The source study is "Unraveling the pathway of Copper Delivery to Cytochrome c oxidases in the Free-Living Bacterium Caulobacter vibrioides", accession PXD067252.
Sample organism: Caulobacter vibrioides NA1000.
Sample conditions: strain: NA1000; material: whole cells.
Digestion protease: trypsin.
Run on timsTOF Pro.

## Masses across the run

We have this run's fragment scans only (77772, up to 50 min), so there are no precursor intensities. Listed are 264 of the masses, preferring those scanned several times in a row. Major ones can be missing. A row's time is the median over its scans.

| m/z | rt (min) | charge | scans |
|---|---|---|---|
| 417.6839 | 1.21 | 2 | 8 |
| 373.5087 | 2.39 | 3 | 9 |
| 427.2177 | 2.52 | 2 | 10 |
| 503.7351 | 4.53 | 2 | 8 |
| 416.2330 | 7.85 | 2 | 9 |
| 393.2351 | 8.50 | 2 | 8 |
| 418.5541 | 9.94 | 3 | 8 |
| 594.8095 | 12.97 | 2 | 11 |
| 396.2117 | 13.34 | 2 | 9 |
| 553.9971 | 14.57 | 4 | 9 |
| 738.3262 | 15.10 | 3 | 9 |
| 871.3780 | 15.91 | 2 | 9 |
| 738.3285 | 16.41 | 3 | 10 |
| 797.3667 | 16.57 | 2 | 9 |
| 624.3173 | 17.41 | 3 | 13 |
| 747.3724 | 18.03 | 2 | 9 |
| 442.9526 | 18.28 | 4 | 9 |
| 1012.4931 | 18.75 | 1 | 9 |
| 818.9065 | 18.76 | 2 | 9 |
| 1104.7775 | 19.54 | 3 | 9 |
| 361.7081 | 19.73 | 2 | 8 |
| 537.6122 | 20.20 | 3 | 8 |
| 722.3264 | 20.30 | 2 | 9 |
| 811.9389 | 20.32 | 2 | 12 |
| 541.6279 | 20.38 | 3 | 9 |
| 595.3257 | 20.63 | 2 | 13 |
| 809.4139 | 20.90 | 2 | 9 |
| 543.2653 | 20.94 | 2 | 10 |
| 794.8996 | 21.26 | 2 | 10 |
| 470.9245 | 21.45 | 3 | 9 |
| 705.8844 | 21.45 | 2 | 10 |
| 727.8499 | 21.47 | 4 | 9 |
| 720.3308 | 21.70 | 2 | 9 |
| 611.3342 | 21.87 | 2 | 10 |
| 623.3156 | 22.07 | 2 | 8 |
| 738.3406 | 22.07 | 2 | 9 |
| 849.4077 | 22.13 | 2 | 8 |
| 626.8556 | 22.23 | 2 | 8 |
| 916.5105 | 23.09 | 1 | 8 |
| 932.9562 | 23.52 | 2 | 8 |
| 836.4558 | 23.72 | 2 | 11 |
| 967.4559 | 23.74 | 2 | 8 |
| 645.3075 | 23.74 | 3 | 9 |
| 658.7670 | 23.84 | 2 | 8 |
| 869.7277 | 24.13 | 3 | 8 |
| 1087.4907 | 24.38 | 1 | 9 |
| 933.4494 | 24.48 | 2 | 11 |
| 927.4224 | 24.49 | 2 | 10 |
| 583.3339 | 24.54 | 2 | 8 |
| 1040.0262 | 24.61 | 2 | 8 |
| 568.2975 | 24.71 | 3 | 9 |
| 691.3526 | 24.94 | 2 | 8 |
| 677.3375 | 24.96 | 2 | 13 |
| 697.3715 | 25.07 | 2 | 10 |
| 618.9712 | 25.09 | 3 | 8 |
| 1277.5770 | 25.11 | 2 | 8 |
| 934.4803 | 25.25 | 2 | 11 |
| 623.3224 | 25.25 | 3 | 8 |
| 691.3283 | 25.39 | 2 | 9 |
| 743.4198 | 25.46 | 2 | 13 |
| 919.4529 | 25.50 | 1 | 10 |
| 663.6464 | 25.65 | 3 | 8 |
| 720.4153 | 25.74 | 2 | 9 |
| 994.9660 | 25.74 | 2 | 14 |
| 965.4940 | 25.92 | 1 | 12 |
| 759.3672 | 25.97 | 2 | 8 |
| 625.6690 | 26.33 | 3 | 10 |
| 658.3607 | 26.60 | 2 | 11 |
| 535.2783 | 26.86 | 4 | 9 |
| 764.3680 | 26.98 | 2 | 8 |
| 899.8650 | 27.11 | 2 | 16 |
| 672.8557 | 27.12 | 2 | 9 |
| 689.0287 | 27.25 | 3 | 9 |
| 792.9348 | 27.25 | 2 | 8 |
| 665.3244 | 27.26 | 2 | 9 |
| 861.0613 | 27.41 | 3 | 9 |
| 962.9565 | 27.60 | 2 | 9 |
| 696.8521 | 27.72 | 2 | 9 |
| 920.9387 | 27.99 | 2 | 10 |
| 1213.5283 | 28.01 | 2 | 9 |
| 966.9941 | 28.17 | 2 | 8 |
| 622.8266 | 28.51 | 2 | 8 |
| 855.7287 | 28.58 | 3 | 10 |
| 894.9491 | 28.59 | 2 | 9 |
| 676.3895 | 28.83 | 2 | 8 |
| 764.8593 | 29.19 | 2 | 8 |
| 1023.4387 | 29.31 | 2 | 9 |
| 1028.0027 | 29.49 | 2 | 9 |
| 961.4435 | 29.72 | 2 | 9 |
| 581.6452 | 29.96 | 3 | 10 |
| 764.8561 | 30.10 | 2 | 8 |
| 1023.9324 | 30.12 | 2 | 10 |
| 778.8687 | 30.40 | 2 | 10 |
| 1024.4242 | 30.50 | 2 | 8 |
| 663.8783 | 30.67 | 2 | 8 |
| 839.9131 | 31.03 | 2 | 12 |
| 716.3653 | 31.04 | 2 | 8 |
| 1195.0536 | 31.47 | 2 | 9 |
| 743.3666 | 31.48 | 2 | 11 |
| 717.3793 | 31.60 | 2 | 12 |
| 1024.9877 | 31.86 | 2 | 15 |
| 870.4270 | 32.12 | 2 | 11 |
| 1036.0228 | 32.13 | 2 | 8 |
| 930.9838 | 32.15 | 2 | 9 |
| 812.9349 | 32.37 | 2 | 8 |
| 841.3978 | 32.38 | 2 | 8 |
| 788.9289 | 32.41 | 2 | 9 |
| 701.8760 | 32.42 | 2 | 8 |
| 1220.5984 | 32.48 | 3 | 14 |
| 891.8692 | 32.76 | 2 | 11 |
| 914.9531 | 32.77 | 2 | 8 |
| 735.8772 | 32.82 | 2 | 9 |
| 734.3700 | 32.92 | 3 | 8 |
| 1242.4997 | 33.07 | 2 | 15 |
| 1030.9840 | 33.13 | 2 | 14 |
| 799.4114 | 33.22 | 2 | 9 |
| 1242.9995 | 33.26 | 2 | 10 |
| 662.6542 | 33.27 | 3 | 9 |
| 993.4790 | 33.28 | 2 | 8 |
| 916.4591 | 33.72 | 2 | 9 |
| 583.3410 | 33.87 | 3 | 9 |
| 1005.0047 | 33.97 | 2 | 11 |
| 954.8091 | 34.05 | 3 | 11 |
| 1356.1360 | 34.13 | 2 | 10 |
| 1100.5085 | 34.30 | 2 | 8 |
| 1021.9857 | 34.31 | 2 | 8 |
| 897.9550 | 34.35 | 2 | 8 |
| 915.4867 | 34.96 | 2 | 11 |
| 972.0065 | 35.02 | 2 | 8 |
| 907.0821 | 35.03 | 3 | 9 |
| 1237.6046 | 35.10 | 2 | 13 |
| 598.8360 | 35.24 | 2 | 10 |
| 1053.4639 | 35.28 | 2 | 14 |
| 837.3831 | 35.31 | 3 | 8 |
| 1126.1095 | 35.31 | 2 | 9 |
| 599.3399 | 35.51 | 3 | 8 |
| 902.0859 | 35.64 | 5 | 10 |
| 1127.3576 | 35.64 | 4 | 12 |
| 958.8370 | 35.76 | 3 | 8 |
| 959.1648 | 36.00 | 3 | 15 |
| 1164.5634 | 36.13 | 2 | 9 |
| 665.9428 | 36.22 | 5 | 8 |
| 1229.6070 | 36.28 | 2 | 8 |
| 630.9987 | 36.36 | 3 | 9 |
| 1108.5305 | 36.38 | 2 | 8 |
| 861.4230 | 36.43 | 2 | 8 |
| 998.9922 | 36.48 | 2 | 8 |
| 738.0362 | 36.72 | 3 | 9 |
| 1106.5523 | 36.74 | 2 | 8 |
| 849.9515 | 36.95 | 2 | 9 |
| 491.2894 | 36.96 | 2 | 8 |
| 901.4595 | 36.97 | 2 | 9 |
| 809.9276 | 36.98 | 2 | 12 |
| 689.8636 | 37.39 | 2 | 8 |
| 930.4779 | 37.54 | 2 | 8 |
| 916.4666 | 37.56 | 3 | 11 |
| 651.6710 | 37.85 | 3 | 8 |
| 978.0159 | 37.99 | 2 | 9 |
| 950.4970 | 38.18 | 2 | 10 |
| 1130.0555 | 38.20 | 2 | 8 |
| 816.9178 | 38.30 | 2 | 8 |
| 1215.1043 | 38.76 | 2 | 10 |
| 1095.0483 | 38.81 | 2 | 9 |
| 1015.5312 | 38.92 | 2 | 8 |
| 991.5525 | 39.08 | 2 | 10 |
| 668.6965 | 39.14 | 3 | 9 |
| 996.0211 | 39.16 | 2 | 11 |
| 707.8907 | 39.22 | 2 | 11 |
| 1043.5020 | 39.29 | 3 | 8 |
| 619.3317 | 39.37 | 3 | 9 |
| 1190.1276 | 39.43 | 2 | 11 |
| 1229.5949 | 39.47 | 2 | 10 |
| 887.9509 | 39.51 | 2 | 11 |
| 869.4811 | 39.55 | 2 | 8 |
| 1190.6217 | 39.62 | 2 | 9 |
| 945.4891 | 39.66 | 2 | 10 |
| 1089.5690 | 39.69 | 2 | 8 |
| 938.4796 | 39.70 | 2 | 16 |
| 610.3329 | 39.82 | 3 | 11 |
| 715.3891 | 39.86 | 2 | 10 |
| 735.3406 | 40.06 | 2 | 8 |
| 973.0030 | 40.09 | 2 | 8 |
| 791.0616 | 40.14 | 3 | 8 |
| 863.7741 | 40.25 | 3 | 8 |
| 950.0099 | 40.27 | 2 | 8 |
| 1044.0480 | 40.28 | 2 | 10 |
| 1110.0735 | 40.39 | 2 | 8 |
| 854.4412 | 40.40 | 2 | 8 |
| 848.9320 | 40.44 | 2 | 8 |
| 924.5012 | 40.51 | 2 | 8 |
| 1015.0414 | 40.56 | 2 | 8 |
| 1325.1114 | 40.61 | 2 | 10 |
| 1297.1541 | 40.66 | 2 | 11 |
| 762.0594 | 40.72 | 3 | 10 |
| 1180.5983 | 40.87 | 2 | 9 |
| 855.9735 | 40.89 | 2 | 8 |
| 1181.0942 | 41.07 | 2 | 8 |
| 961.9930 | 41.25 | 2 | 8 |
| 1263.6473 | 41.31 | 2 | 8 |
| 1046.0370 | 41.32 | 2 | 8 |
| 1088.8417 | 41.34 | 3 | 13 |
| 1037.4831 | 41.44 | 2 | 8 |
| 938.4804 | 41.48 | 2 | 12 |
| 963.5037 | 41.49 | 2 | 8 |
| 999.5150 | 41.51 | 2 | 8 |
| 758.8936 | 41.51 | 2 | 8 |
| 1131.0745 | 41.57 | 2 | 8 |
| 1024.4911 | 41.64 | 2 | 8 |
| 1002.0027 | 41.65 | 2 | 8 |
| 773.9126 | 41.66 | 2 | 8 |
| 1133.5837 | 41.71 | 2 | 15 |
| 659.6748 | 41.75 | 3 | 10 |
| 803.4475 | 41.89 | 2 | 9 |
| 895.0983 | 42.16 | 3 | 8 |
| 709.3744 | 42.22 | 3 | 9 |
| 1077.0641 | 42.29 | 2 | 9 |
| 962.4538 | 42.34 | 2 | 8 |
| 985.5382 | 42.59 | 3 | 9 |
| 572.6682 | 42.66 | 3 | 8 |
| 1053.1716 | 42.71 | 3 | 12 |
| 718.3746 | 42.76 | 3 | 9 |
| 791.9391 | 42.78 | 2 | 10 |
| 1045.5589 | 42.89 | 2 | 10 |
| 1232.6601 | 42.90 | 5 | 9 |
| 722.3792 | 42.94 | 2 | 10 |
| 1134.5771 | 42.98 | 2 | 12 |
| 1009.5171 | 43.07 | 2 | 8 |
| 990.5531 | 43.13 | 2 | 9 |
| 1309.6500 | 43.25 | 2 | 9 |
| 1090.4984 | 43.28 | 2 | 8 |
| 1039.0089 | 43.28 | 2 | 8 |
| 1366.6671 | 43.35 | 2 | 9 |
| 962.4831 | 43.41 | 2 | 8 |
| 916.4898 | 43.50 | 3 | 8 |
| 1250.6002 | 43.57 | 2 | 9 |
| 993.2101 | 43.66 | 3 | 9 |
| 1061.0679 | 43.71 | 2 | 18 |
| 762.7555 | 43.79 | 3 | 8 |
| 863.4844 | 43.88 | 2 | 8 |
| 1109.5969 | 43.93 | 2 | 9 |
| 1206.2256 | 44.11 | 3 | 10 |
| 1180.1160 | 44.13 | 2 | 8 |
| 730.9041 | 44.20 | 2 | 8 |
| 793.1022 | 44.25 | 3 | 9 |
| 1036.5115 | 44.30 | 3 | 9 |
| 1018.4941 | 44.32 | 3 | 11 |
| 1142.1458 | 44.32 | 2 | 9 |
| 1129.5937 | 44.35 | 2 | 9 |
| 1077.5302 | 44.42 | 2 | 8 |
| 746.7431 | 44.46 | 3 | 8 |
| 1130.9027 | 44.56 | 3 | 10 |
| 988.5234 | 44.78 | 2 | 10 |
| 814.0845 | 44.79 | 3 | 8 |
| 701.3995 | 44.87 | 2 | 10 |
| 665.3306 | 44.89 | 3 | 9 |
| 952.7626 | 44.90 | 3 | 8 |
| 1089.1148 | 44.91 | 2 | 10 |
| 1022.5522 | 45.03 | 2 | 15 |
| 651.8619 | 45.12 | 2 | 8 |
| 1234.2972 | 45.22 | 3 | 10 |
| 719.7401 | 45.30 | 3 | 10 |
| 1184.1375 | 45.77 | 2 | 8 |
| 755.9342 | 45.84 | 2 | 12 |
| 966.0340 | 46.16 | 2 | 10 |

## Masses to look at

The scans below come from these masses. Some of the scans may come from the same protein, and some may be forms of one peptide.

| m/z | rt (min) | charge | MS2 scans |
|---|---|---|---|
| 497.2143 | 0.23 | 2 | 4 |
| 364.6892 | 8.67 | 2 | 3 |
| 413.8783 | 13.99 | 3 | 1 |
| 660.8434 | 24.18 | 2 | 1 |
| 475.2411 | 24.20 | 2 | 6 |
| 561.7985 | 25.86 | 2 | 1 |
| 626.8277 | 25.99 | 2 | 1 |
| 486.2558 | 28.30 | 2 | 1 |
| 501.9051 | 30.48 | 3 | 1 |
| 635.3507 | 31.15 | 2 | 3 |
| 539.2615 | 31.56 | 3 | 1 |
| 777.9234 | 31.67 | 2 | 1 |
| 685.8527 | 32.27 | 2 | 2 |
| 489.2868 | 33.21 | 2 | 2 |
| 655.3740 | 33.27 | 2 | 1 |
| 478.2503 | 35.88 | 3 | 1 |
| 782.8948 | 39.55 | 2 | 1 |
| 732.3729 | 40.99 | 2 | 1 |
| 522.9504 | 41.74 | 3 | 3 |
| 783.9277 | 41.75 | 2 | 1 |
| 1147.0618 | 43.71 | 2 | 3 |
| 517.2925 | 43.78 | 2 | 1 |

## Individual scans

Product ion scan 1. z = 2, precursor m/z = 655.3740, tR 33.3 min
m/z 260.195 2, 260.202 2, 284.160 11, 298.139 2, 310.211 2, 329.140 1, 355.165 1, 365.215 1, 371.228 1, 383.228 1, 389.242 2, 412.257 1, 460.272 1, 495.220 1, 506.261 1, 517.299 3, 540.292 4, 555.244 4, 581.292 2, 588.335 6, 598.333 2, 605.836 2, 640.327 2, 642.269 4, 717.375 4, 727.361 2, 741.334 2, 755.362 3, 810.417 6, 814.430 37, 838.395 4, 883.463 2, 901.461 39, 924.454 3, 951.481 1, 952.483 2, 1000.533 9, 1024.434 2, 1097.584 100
Proposed sequence: VLPVSPEAGAELK - very high, 99%
Source protein: site-specific DNA-methyltransferase (adenine-specific) (CCNA_00869, A0A0H3C6H9)
Fragment assignments:
ion	m/z
y2	260.195
int(PVS)	284.160
int(PEA)	298.139
b3	310.211
y3-H2O	371.228
y3	389.242
y4	460.272
y5	517.299
y11-H2O++	540.292
int(PEAGAE)	555.244
int(PVSPEA)	581.292
y6	588.335
y12++	605.836
y7	717.375
y8	814.430
y9-H2O	883.463
y9	901.461
y10	1000.533
y11	1097.584

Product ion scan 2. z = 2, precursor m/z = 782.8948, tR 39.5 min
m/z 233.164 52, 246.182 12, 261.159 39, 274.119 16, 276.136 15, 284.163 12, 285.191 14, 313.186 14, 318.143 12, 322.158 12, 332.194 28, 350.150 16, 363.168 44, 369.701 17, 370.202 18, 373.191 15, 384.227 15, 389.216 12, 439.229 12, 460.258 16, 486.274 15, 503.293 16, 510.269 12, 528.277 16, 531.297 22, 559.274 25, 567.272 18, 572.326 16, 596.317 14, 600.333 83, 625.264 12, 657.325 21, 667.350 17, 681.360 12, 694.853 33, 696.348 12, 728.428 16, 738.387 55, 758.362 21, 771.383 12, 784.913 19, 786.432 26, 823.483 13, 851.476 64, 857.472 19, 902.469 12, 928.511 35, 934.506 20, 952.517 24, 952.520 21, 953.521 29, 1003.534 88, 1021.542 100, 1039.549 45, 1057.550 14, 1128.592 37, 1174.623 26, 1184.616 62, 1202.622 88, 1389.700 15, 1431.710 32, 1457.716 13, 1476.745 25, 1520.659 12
Proposed sequence: QRPDVAAITSYWSA - very high, 99%
Source protein: Putative NAD(P)H nitroreductase (CCNA_02736, A0A0H3CCZ5)
Fragment assignments:
ion	m/z
y3	363.168
b7++	369.701
b5	596.317
b6	667.350
b12++	694.853
b7	738.387
a8	823.483
b8	851.476
b9-H2O	934.506
b9	952.520
b10-H2O	1021.542
b10	1039.549
a11	1174.623
b11-H2O	1184.616
b11	1202.622
b13-H2O	1457.716
Probable second peptide in the scan: LFAGAAGSLETAMAEAEKPEGAVK (3+), giving y2 246.182, b2 261.159, b4 389.216, b5 460.258, b6 531.297, y6 600.333, y7 728.428, y8 857.472, y9 928.511, y10 1057.550, y11 1128.592, y14 1431.710

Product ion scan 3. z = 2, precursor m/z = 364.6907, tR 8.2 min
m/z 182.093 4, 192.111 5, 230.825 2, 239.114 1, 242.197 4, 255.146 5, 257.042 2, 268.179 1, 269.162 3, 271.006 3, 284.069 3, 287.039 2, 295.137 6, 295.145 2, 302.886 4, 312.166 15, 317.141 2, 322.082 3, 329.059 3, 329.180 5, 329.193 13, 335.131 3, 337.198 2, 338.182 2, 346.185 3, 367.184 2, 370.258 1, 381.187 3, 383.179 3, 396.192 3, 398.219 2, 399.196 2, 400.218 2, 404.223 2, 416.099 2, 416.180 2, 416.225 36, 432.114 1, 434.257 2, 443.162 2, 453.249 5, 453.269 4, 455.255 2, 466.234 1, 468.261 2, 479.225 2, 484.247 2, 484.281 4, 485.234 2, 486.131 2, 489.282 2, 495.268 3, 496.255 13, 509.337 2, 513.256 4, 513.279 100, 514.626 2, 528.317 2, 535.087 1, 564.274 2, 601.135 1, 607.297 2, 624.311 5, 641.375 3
Proposed sequence: SQPSGPR - high, 90%
Source protein: Single-stranded DNA-binding protein (ssb, Q9A894)
Fragment assignments:
ion	m/z
y2-NH3	255.146
b3-H2O	295.137
y3-NH3	312.166
y3	329.193
y4-H2O	398.219
y4-NH3	399.196
y4	416.225
y5-H2O	495.268
y5-NH3	496.255
y5	513.279
y6-NH3	624.311

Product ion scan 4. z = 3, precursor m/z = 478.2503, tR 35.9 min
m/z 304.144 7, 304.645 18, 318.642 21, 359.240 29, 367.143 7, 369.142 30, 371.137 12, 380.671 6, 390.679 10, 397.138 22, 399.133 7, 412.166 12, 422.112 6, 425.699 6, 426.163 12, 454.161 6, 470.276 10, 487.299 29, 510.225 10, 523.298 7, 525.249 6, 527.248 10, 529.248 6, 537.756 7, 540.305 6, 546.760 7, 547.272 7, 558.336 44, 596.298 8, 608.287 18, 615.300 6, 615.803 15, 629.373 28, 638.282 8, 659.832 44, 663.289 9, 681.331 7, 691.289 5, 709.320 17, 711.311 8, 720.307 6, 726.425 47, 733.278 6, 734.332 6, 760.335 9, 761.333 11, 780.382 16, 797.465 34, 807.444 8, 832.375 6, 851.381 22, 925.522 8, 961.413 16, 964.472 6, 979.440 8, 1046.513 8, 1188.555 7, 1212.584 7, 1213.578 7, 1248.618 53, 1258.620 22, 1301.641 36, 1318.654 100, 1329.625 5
Proposed sequence: no confident match

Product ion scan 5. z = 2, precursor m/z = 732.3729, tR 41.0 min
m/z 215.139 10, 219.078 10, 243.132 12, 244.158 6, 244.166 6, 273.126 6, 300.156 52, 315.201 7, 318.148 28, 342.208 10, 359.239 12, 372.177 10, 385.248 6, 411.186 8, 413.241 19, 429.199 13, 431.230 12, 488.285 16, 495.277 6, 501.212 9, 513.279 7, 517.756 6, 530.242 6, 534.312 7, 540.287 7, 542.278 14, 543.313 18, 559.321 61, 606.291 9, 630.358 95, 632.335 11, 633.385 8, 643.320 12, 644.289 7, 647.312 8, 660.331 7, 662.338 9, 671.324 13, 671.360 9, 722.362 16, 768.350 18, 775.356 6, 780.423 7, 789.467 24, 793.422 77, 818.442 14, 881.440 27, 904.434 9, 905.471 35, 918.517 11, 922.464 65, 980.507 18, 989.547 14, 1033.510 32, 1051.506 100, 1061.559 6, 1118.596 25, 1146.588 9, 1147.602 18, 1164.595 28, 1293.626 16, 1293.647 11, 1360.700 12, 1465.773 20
Proposed sequence: GIEIEEYAAELAR - very high, 99%
Source protein: site-specific DNA-methyltransferase (adenine-specific) (CCNA_00869, A0A0H3C6H9)
Fragment assignments:
ion	m/z
int(IE-CO)	215.139
int(IE)	243.132
b3	300.156
y3-NH3	342.208
y3	359.239
int(EIE)	372.177
a4	385.248
b4	413.241
y4	488.285
b5	542.278
y5	559.321
y6	630.358
y11++	647.312
b6	671.324
y7	793.422
y8	922.464
y9-H2O	1033.510
y9	1051.506
y10-H2O	1146.588
y10	1164.595
y11	1293.626
Probable second peptide in the scan: SMVLESFQDLAPK (2+), giving b2 219.078, y2 244.166, y3 315.201, b3 318.148, b4 431.230, y5 543.313, y7 818.442, y8 905.471, y10 1147.602

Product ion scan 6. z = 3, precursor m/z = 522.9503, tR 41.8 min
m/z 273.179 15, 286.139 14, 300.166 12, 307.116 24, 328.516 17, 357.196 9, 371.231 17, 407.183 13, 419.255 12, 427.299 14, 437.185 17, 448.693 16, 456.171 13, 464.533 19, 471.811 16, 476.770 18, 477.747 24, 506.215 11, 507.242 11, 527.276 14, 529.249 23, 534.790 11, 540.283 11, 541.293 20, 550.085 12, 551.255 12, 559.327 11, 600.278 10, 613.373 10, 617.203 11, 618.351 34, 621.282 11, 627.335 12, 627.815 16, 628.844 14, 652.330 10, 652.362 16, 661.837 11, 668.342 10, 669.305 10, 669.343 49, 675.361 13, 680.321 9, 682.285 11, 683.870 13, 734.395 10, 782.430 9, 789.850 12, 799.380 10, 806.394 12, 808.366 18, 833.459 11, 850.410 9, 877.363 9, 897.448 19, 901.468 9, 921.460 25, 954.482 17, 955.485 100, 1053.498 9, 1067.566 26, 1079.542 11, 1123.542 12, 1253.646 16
Proposed sequence: VTLWIGDLQWHAK - very high, 99%
Source protein: site-specific DNA-methyltransferase (adenine-specific) (CCNA_00869, A0A0H3C6H9)
Fragment assignments:
ion	m/z
int(IGD)	286.139
int(WIG)	357.196
y8++	477.747
y4	541.293
b5	613.373
y10++	627.335
y5-NH3	652.330
y5	669.343
b11++	675.361
y11++	683.870
y12++	734.395
y6	782.430
y7	897.448
y8	954.482
y9	1067.566
y10	1253.646

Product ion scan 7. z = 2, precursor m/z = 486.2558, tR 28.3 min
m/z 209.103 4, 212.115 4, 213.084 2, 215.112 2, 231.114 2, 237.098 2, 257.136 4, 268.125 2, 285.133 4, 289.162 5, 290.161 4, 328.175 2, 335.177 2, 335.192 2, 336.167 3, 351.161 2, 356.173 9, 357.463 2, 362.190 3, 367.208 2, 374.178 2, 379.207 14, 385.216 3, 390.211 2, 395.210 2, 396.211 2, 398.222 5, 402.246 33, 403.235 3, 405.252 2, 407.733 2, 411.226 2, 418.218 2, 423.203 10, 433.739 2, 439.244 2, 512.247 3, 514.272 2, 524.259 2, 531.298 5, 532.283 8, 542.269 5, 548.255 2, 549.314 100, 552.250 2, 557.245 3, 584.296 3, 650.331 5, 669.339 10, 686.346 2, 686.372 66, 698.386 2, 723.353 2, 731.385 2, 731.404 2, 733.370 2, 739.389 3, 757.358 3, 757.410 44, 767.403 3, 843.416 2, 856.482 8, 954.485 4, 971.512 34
Proposed sequence: DVAHFLNR - very high, 99%
Source protein: site-specific DNA-methyltransferase (adenine-specific) (CCNA_00869, A0A0H3C6H9)
Fragment assignments:
ion	m/z
int(AH)	209.103
int(HF)	285.133
y2	289.162
y5-NH3++	335.177
int(AHF)	356.173
y6++	379.207
y3-NH3	385.216
y3	402.246
y4-NH3	532.283
y4	549.314
y5	686.372
y6	757.410
y7	856.482
p	971.512

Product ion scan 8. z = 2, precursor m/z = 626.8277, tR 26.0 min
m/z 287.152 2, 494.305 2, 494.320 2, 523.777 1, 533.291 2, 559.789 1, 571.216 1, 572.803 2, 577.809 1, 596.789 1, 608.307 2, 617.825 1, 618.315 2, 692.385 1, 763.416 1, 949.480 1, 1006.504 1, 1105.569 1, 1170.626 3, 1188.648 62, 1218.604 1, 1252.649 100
Proposed sequence: FRGELTM(ox)LGGR - high, 90%
Source protein: Single-stranded DNA-binding protein (ssb, Q9A894)
Fragment assignments:
ion	m/z
b2-NH3	287.152
p-H2O++	617.825
p-NH3++	618.315
y7	763.416
y9	949.480
y10	1105.569
p	1252.649

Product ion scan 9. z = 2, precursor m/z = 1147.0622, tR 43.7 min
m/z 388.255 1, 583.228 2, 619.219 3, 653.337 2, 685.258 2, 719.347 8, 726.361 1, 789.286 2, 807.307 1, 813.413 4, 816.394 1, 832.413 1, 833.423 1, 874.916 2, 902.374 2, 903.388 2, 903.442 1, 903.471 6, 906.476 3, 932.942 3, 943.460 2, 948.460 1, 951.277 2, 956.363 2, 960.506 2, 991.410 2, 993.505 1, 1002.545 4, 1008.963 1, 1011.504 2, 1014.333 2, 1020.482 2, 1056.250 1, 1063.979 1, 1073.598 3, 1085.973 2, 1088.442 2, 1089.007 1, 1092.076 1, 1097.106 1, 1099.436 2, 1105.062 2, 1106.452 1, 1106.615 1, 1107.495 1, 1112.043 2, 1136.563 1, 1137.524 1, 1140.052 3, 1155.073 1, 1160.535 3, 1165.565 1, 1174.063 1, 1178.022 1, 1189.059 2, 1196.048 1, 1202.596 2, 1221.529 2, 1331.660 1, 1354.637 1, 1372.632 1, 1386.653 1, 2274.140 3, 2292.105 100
Proposed sequence: no confident match
Some peaks fit a peptide that may have been co-isolated: SGETEDSTIADLAVALNC(cam)GQIK (2+), giving y3 388.255, b6 619.219, y6 719.347, y8 903.471, y9 1002.545, b11 1106.452

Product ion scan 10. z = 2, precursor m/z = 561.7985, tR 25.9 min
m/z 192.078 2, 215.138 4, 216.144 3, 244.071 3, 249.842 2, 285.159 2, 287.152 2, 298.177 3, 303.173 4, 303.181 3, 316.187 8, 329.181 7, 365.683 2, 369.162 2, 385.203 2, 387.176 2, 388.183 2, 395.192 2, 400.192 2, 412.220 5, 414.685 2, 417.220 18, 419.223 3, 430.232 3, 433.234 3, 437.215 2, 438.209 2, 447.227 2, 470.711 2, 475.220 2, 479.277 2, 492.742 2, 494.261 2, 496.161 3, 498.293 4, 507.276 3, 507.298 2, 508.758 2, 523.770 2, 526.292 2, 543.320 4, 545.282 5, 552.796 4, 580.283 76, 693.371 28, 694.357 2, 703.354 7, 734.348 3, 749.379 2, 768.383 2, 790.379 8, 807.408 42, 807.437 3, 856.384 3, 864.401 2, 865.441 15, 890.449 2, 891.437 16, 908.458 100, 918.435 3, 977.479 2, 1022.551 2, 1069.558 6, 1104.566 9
Proposed sequence: TLTNLYNQR - very high, 99%
Source protein: site-specific DNA-methyltransferase (adenine-specific) (CCNA_00869, A0A0H3C6H9)
Fragment assignments:
ion	m/z
b2	215.138
b3-H2O	298.177
y2	303.181
b3	316.187
int(LTN)	329.181
y3-NH3	400.192
b4-H2O	412.220
y3	417.220
b4	430.232
b5-NH3	526.292
b5	543.320
p-H2O++	552.796
y4	580.283
y5	693.371
y6-NH3	790.379
y6	807.408
y7-H2O	890.449
y7-NH3	891.437
y7	908.458

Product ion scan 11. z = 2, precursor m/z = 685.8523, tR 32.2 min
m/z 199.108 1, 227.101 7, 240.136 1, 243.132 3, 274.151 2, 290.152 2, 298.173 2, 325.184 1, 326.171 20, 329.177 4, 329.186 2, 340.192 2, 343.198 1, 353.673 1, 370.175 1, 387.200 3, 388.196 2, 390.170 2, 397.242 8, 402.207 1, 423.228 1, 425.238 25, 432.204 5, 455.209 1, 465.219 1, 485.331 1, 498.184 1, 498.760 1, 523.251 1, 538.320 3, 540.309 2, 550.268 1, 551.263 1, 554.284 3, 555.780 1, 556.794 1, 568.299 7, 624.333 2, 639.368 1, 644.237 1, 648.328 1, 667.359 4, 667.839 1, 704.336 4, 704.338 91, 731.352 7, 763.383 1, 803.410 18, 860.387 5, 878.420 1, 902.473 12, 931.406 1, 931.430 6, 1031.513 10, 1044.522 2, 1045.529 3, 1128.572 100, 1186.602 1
Proposed sequence: IEPEVVPGYPDR - very high, 99%
Source protein: site-specific DNA-methyltransferase (adenine-specific) (CCNA_00869, A0A0H3C6H9)
Fragment assignments:
ion	m/z
b2	243.132
y2	290.152
int(PEV)	326.171
b3	340.192
y3-NH3	370.175
y3	387.200
y7++	402.207
int(PEVV)	425.238
y4	550.268
y10-H2O++	555.780
b5	568.299
b6	667.359
y6	704.336
y7	803.410
y8	902.473
y9	1031.513
y10	1128.572
Probable second peptide in the scan: VSAALAEGLEPC(cam)R (2+), giving b4 329.186, y3 432.204, y6 731.352, y8 931.430, y9 1044.522

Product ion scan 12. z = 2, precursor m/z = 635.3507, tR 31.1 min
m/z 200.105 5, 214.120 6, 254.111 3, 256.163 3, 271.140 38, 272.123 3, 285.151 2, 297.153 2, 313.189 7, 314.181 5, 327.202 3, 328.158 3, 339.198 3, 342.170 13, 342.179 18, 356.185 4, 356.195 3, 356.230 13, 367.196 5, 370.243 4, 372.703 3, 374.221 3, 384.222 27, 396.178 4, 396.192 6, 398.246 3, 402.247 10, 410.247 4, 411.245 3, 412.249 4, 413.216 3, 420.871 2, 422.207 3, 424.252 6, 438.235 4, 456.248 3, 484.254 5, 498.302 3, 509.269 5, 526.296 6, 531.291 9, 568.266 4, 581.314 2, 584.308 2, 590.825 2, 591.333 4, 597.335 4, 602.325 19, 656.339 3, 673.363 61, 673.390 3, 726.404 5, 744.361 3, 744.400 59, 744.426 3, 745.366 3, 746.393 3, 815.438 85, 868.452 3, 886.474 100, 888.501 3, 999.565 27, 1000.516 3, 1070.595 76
Proposed sequence: AQAIAAAAAELNR - very high, 99%
Source protein: site-specific DNA-methyltransferase (adenine-specific) (CCNA_00869, A0A0H3C6H9)
Fragment assignments:
ion	m/z
b2	200.105
int(AAA)	214.120
b3-NH3	254.111
b3	271.140
int(AAE)	272.123
int(QAI)	313.189
int(AIAA)	327.202
a4	356.230
b4-NH3	367.196
y7++	372.703
b4	384.222
y3	402.247
b5-NH3	438.235
a6	498.302
b6-NH3	509.269
b6	526.296
y4	531.291
y12-H2O++	590.825
b7	597.335
y5	602.325
y6-NH3	656.339
y6	673.363
y7	744.400
y8	815.438
b10	868.452
y9	886.474
y10	999.565
y11	1070.595

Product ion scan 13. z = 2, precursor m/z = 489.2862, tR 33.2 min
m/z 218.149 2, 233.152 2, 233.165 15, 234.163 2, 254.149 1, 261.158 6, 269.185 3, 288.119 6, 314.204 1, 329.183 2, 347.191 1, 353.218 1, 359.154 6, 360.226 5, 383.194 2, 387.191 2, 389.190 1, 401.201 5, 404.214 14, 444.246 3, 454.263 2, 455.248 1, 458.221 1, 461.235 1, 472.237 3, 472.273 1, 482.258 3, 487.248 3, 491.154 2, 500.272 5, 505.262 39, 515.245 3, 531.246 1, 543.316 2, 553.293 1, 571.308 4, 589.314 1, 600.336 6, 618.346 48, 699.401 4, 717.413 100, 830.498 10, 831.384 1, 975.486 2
Proposed sequence: FIVLTGEAK - very high, 99%
Source protein: Putative NAD(P)H nitroreductase (CCNA_02736, A0A0H3CCZ5)
Fragment assignments:
ion	m/z
y2	218.149
a2	233.165
b2	261.158
int(TGE)	288.119
y3-H2O	329.183
y3	347.191
int(TGEA)	359.154
b3	360.226
y4-NH3	387.191
int(LTGE)	401.201
y4	404.214
y5-H2O	487.248
y5	505.262
y6-H2O	600.336
y6	618.346
y7-H2O	699.401
y7	717.413
y8	830.498

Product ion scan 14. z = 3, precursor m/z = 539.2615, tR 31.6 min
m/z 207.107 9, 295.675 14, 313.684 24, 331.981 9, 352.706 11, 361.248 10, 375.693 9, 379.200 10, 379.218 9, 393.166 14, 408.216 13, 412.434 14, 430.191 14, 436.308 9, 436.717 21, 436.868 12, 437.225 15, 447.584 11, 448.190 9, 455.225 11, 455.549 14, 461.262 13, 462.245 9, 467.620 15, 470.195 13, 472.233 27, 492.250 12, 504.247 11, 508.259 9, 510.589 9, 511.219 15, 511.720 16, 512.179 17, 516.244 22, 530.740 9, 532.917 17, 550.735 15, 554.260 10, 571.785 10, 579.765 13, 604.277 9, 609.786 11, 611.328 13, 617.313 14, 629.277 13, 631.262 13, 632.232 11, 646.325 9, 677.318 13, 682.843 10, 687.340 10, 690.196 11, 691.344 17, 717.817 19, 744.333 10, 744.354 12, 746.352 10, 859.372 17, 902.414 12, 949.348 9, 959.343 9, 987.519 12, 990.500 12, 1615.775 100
Proposed sequence: SFC(cam)HVIDMHQLTK - very high, 99%
Source protein: Uncharacterized protein (CCNA_03724, A0A0H3CFR8)
Fragment assignments:
ion	m/z
y5++	313.684
y3	361.248
y6++	379.200
b7++	430.191
y7++	436.717
y10++	611.328
b5	631.262
y11++	691.344
b6	744.354
b7	859.372
p	1615.775

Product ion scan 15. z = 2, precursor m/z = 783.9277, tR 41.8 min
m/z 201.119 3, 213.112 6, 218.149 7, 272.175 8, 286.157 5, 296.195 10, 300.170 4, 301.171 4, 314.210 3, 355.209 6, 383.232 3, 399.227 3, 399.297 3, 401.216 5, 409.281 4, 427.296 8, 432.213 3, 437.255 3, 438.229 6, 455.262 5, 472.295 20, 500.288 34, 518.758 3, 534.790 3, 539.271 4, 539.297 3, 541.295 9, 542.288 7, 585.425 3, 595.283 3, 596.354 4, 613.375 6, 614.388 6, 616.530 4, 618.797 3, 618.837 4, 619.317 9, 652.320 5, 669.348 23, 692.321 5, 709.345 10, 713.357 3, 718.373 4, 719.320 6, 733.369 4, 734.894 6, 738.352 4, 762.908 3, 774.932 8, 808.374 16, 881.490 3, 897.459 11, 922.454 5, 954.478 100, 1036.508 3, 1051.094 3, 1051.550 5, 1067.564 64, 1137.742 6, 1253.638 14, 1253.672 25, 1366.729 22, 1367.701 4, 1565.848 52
The same neutral mass as scan 6, in a different charge state and at about the same time. Shared peaks include that scan's b5, y4, y5, y7, y8, y9 and y10.
Proposed sequence: VTLWIGDLQWHAK - very high, 99%
Source protein: site-specific DNA-methyltransferase (adenine-specific) (CCNA_00869, A0A0H3C6H9)
Fragment assignments:
ion	m/z
y2	218.149
int(LW-CO)	272.175
b3-H2O	296.195
int(LW)	300.170
b3	314.210
y3	355.209
int(IGDL)	399.227
int(TLW)	401.216
a4	472.295
b4	500.288
y4	541.295
b5	613.375
y5-NH3	652.320
y5	669.348
p-H2O++	774.932
y7	897.459
y8	954.478
y9	1067.564
y10	1253.638
y11	1366.729

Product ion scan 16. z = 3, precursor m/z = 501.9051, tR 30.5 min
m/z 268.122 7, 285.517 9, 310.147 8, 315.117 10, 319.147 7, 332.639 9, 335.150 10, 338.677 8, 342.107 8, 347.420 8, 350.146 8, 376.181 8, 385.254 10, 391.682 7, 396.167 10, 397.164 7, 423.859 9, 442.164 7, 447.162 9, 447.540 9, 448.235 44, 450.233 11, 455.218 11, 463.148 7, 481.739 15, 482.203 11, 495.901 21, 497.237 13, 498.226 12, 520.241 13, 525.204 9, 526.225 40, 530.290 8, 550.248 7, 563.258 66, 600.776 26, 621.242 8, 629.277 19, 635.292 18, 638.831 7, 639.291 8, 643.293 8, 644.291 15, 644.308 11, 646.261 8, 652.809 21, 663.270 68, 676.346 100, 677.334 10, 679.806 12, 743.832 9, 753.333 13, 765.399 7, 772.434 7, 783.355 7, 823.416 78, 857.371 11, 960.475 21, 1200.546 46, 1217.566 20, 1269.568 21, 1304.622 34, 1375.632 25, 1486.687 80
Proposed sequence: QASQEHFLDLC(cam)R - very high, 99%
Source protein: site-specific DNA-methyltransferase (adenine-specific) (CCNA_00869, A0A0H3C6H9)
Fragment assignments:
ion	m/z
b6-NH3++	332.639
y2	335.150
y5++	338.677
y3	448.235
int(SQEH)	482.203
p-H2O+++	495.901
b5-H2O	526.225
y4	563.258
y9-NH3++	600.776
y10-NH3++	644.291
y10++	652.809
y5	676.346
y11-NH3++	679.806
y6	823.416
y7	960.475
y9-NH3	1200.546
y9	1217.566
y10	1304.622
y11	1375.632

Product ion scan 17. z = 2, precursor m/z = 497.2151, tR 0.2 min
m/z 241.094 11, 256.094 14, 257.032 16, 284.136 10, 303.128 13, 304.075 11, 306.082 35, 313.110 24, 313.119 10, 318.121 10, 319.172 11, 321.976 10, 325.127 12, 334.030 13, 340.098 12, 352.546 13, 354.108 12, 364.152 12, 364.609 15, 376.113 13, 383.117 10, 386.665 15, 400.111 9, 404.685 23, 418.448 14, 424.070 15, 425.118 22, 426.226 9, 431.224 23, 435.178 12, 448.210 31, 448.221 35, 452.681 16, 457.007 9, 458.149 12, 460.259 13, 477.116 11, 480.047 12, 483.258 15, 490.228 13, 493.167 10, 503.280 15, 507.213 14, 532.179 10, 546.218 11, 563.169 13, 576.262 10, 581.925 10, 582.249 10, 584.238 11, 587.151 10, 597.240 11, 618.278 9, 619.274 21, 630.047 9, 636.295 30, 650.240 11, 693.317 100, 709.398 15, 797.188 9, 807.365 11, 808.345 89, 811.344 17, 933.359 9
Proposed sequence: no reliable match

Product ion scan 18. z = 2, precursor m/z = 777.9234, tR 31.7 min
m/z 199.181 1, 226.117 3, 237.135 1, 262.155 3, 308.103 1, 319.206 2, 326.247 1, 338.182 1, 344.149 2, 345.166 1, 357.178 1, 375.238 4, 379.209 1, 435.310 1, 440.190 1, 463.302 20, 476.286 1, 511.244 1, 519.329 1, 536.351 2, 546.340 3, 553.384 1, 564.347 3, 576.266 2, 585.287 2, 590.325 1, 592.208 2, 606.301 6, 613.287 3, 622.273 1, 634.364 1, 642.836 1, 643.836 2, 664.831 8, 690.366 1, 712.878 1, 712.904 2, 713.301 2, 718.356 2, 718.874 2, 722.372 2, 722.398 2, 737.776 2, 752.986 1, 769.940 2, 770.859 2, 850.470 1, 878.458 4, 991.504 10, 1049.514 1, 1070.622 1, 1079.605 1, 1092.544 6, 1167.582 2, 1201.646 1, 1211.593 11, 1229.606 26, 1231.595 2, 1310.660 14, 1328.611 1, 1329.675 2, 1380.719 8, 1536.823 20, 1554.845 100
Proposed sequence: IIVHTNWTNTISR - very high, 99%
Source protein: site-specific DNA-methyltransferase (adenine-specific) (CCNA_00869, A0A0H3C6H9)
Fragment assignments:
ion	m/z
a2	199.181
y2	262.155
b3	326.247
int(VHT)	338.182
y3	375.238
a4	435.310
b4	463.302
y4	476.286
b5-H2O	546.340
b5	564.347
y5	590.325
y10-H2O++	606.301
y11++	664.831
y12-NH3++	712.878
y8	991.504
y9	1092.544
y10-H2O	1211.593
y10	1229.606
y11-H2O	1310.660
b12	1380.719
p	1554.845

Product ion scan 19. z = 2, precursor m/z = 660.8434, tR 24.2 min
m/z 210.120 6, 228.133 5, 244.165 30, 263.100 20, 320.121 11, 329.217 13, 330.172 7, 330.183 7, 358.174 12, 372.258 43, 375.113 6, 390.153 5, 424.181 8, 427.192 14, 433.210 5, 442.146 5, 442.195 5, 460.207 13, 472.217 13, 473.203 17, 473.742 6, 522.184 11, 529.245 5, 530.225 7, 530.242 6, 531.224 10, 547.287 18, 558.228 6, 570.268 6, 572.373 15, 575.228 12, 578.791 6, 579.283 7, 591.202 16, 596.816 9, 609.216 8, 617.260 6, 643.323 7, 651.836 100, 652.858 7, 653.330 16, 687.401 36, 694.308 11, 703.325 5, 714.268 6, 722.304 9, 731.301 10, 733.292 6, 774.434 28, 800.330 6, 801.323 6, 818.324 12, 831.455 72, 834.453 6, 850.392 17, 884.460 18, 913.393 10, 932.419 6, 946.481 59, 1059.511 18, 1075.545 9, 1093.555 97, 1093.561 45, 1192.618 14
Proposed sequence: QVFDGSDSLKPK - very high, 99%
Source protein: site-specific DNA-methyltransferase (adenine-specific) (CCNA_00869, A0A0H3C6H9)
Fragment assignments:
ion	m/z
b2-H2O	210.120
b2	228.133
y2	244.165
int(FD)	263.100
int(FDG)	320.121
int(SLK)	329.217
b3-NH3	358.174
y3	372.258
int(DGSD)	375.113
b4-H2O	472.217
b4-NH3	473.203
y9++	473.742
b5-H2O	529.245
b5-NH3	530.225
y5	572.373
b11-H2O++	578.791
b11-NH3++	579.283
y11++	596.816
b6-NH3	617.260
p-H2O++	651.836
y6	687.401
b7-H2O	731.301
y7	774.434
b8-H2O	818.324
y8	831.455
y9	946.481
b10-H2O	1059.511
y10-H2O	1075.545
y10	1093.555
y11	1192.618

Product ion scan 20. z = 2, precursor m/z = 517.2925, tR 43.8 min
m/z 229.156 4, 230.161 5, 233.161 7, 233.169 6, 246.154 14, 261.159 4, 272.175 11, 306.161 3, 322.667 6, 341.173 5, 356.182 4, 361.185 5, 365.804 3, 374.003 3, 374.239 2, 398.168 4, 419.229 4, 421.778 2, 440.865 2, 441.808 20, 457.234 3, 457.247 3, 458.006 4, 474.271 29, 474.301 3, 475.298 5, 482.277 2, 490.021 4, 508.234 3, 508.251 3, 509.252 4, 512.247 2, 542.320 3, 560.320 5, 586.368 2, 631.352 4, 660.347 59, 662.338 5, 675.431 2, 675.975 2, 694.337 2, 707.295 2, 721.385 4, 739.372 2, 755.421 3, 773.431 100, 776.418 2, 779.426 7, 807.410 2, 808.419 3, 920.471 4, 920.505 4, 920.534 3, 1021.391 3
Proposed sequence: LFIWLDAR - very high, 99%
Source protein: site-specific DNA-methyltransferase (adenine-specific) (CCNA_00869, A0A0H3C6H9)
Fragment assignments:
ion	m/z
a2	233.161
y2	246.154
b2	261.159
y3	361.185
b3	374.239
y4-NH3	457.234
y4	474.271
b4-H2O	542.320
b4	560.320
y5	660.347
y6-H2O	755.421
y6	773.431
y7	920.505

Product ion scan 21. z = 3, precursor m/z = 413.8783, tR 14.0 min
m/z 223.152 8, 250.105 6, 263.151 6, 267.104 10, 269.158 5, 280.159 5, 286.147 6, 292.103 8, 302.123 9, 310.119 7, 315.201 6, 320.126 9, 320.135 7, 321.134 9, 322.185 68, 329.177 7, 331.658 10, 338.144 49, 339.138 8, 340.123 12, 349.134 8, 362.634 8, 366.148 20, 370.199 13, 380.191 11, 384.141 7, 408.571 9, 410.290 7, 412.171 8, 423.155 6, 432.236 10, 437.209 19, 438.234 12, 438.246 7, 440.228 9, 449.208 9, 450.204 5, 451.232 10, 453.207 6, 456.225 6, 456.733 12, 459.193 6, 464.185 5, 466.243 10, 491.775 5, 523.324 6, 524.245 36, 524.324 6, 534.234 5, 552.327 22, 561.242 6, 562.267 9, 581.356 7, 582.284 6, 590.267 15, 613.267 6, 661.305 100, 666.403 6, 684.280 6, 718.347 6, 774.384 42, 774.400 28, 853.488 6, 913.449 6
Proposed sequence: KAEHLHSDFR - very high, 99%
Source protein: site-specific DNA-methyltransferase (adenine-specific) (CCNA_00869, A0A0H3C6H9)
Fragment assignments:
ion	m/z
int(AEH-H2O)	320.135
y2	322.185
b3	329.177
int(AEH)	338.144
int(HSD)	340.123
int(EHL)	380.191
y3	437.209
a4	438.246
b4-NH3	449.208
int(LHSD)	453.207
y7++	456.225
b4	466.243
y4	524.245
y5	661.305
y6	774.384

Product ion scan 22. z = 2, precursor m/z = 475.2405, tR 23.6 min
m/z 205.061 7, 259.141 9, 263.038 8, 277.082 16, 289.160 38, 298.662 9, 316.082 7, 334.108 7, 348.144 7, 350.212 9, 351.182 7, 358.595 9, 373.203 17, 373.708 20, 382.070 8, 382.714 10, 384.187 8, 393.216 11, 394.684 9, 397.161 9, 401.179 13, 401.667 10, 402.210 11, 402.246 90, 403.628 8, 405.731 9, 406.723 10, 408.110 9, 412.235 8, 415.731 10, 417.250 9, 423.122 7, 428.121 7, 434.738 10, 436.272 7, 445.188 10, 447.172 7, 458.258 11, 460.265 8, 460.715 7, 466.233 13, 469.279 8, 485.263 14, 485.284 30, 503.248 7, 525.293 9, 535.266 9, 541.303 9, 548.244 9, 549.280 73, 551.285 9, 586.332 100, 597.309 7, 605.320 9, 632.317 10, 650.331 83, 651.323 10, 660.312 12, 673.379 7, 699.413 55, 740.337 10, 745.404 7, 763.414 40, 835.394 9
Proposed sequence: GELTM(ox)LGGR - very high, 99%
Source protein: Single-stranded DNA-binding protein (ssb, Q9A894)
Fragment assignments:
ion	m/z
y3	289.160
y7-H2O++	373.203
y4	402.246
p-H2O++	466.233
y5-CH4SO	485.284
b5	548.244
y5	549.280
y6-CH4SO	586.332
y6-H2O	632.317
y6	650.331
y7-CH4SO	699.413
y7-H2O	745.404
y7	763.414

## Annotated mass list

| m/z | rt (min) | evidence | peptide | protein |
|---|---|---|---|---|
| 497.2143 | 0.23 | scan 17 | unlabelled | - |
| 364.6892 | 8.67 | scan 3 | SQPSGPR | ssb |
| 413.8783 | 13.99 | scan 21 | KAEHLHSDFR | site-specific DNA-methyltransferase (adenine-specific) (A0A0H3C6H9) |
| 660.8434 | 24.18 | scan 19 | QVFDGSDSLKPK | site-specific DNA-methyltransferase (adenine-specific) (A0A0H3C6H9) |
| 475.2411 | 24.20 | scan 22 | GELTM(ox)LGGR | ssb |
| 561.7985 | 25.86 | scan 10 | TLTNLYNQR | site-specific DNA-methyltransferase (adenine-specific) (A0A0H3C6H9) |
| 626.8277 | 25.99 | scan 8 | FRGELTM(ox)LGGR | ssb |
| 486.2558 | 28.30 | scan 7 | DVAHFLNR | site-specific DNA-methyltransferase (adenine-specific) (A0A0H3C6H9) |
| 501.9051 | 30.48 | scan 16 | QASQEHFLDLC(cam)R | site-specific DNA-methyltransferase (adenine-specific) (A0A0H3C6H9) |
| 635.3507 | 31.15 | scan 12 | AQAIAAAAAELNR | site-specific DNA-methyltransferase (adenine-specific) (A0A0H3C6H9) |
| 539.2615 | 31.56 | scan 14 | SFC(cam)HVIDMHQLTK | Uncharacterized protein (A0A0H3CFR8) |
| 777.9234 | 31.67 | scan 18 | IIVHTNWTNTISR | site-specific DNA-methyltransferase (adenine-specific) (A0A0H3C6H9) |
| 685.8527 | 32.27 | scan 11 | IEPEVVPGYPDR | site-specific DNA-methyltransferase (adenine-specific) (A0A0H3C6H9) |
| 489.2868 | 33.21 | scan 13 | FIVLTGEAK | Putative NAD(P)H nitroreductase (A0A0H3CCZ5) |
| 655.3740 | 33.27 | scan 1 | VLPVSPEAGAELK | site-specific DNA-methyltransferase (adenine-specific) (A0A0H3C6H9) |
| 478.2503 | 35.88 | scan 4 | unlabelled | - |
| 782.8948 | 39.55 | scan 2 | QRPDVAAITSYWSA | Putative NAD(P)H nitroreductase (A0A0H3CCZ5) |
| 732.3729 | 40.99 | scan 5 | GIEIEEYAAELAR | site-specific DNA-methyltransferase (adenine-specific) (A0A0H3C6H9) |
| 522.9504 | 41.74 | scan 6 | VTLWIGDLQWHAK | site-specific DNA-methyltransferase (adenine-specific) (A0A0H3C6H9) |
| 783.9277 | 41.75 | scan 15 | VTLWIGDLQWHAK | site-specific DNA-methyltransferase (adenine-specific) (A0A0H3C6H9) |
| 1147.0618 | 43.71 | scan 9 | unlabelled | - |
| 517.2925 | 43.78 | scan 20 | LFIWLDAR | site-specific DNA-methyltransferase (adenine-specific) (A0A0H3C6H9) |

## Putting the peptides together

- Scans 1, 5, 6, 7, 10, 11, 12, 15, 16, 18, 19, 20 and 21: 12 peptides of site-specific DNA-methyltransferase (adenine-specific) (CCNA_00869, A0A0H3C6H9). These scans cover residues 19-30, 110-122, 142-153, 183-190, 457-482, 641-650, 796-803, 878-890, 904-928 and 931-939 of its 985 residues.
- Scans 2 and 13: 2 peptides of Putative NAD(P)H nitroreductase (CCNA_02736, A0A0H3CCZ5). These scans cover residues 69-77 and 191-204 of its 204 residues.
- Scans 3, 8 and 22: 3 peptides of Single-stranded DNA-binding protein (ssb, Q9A894). These scans cover residues 107-117 and 148-154 of its 167 residues.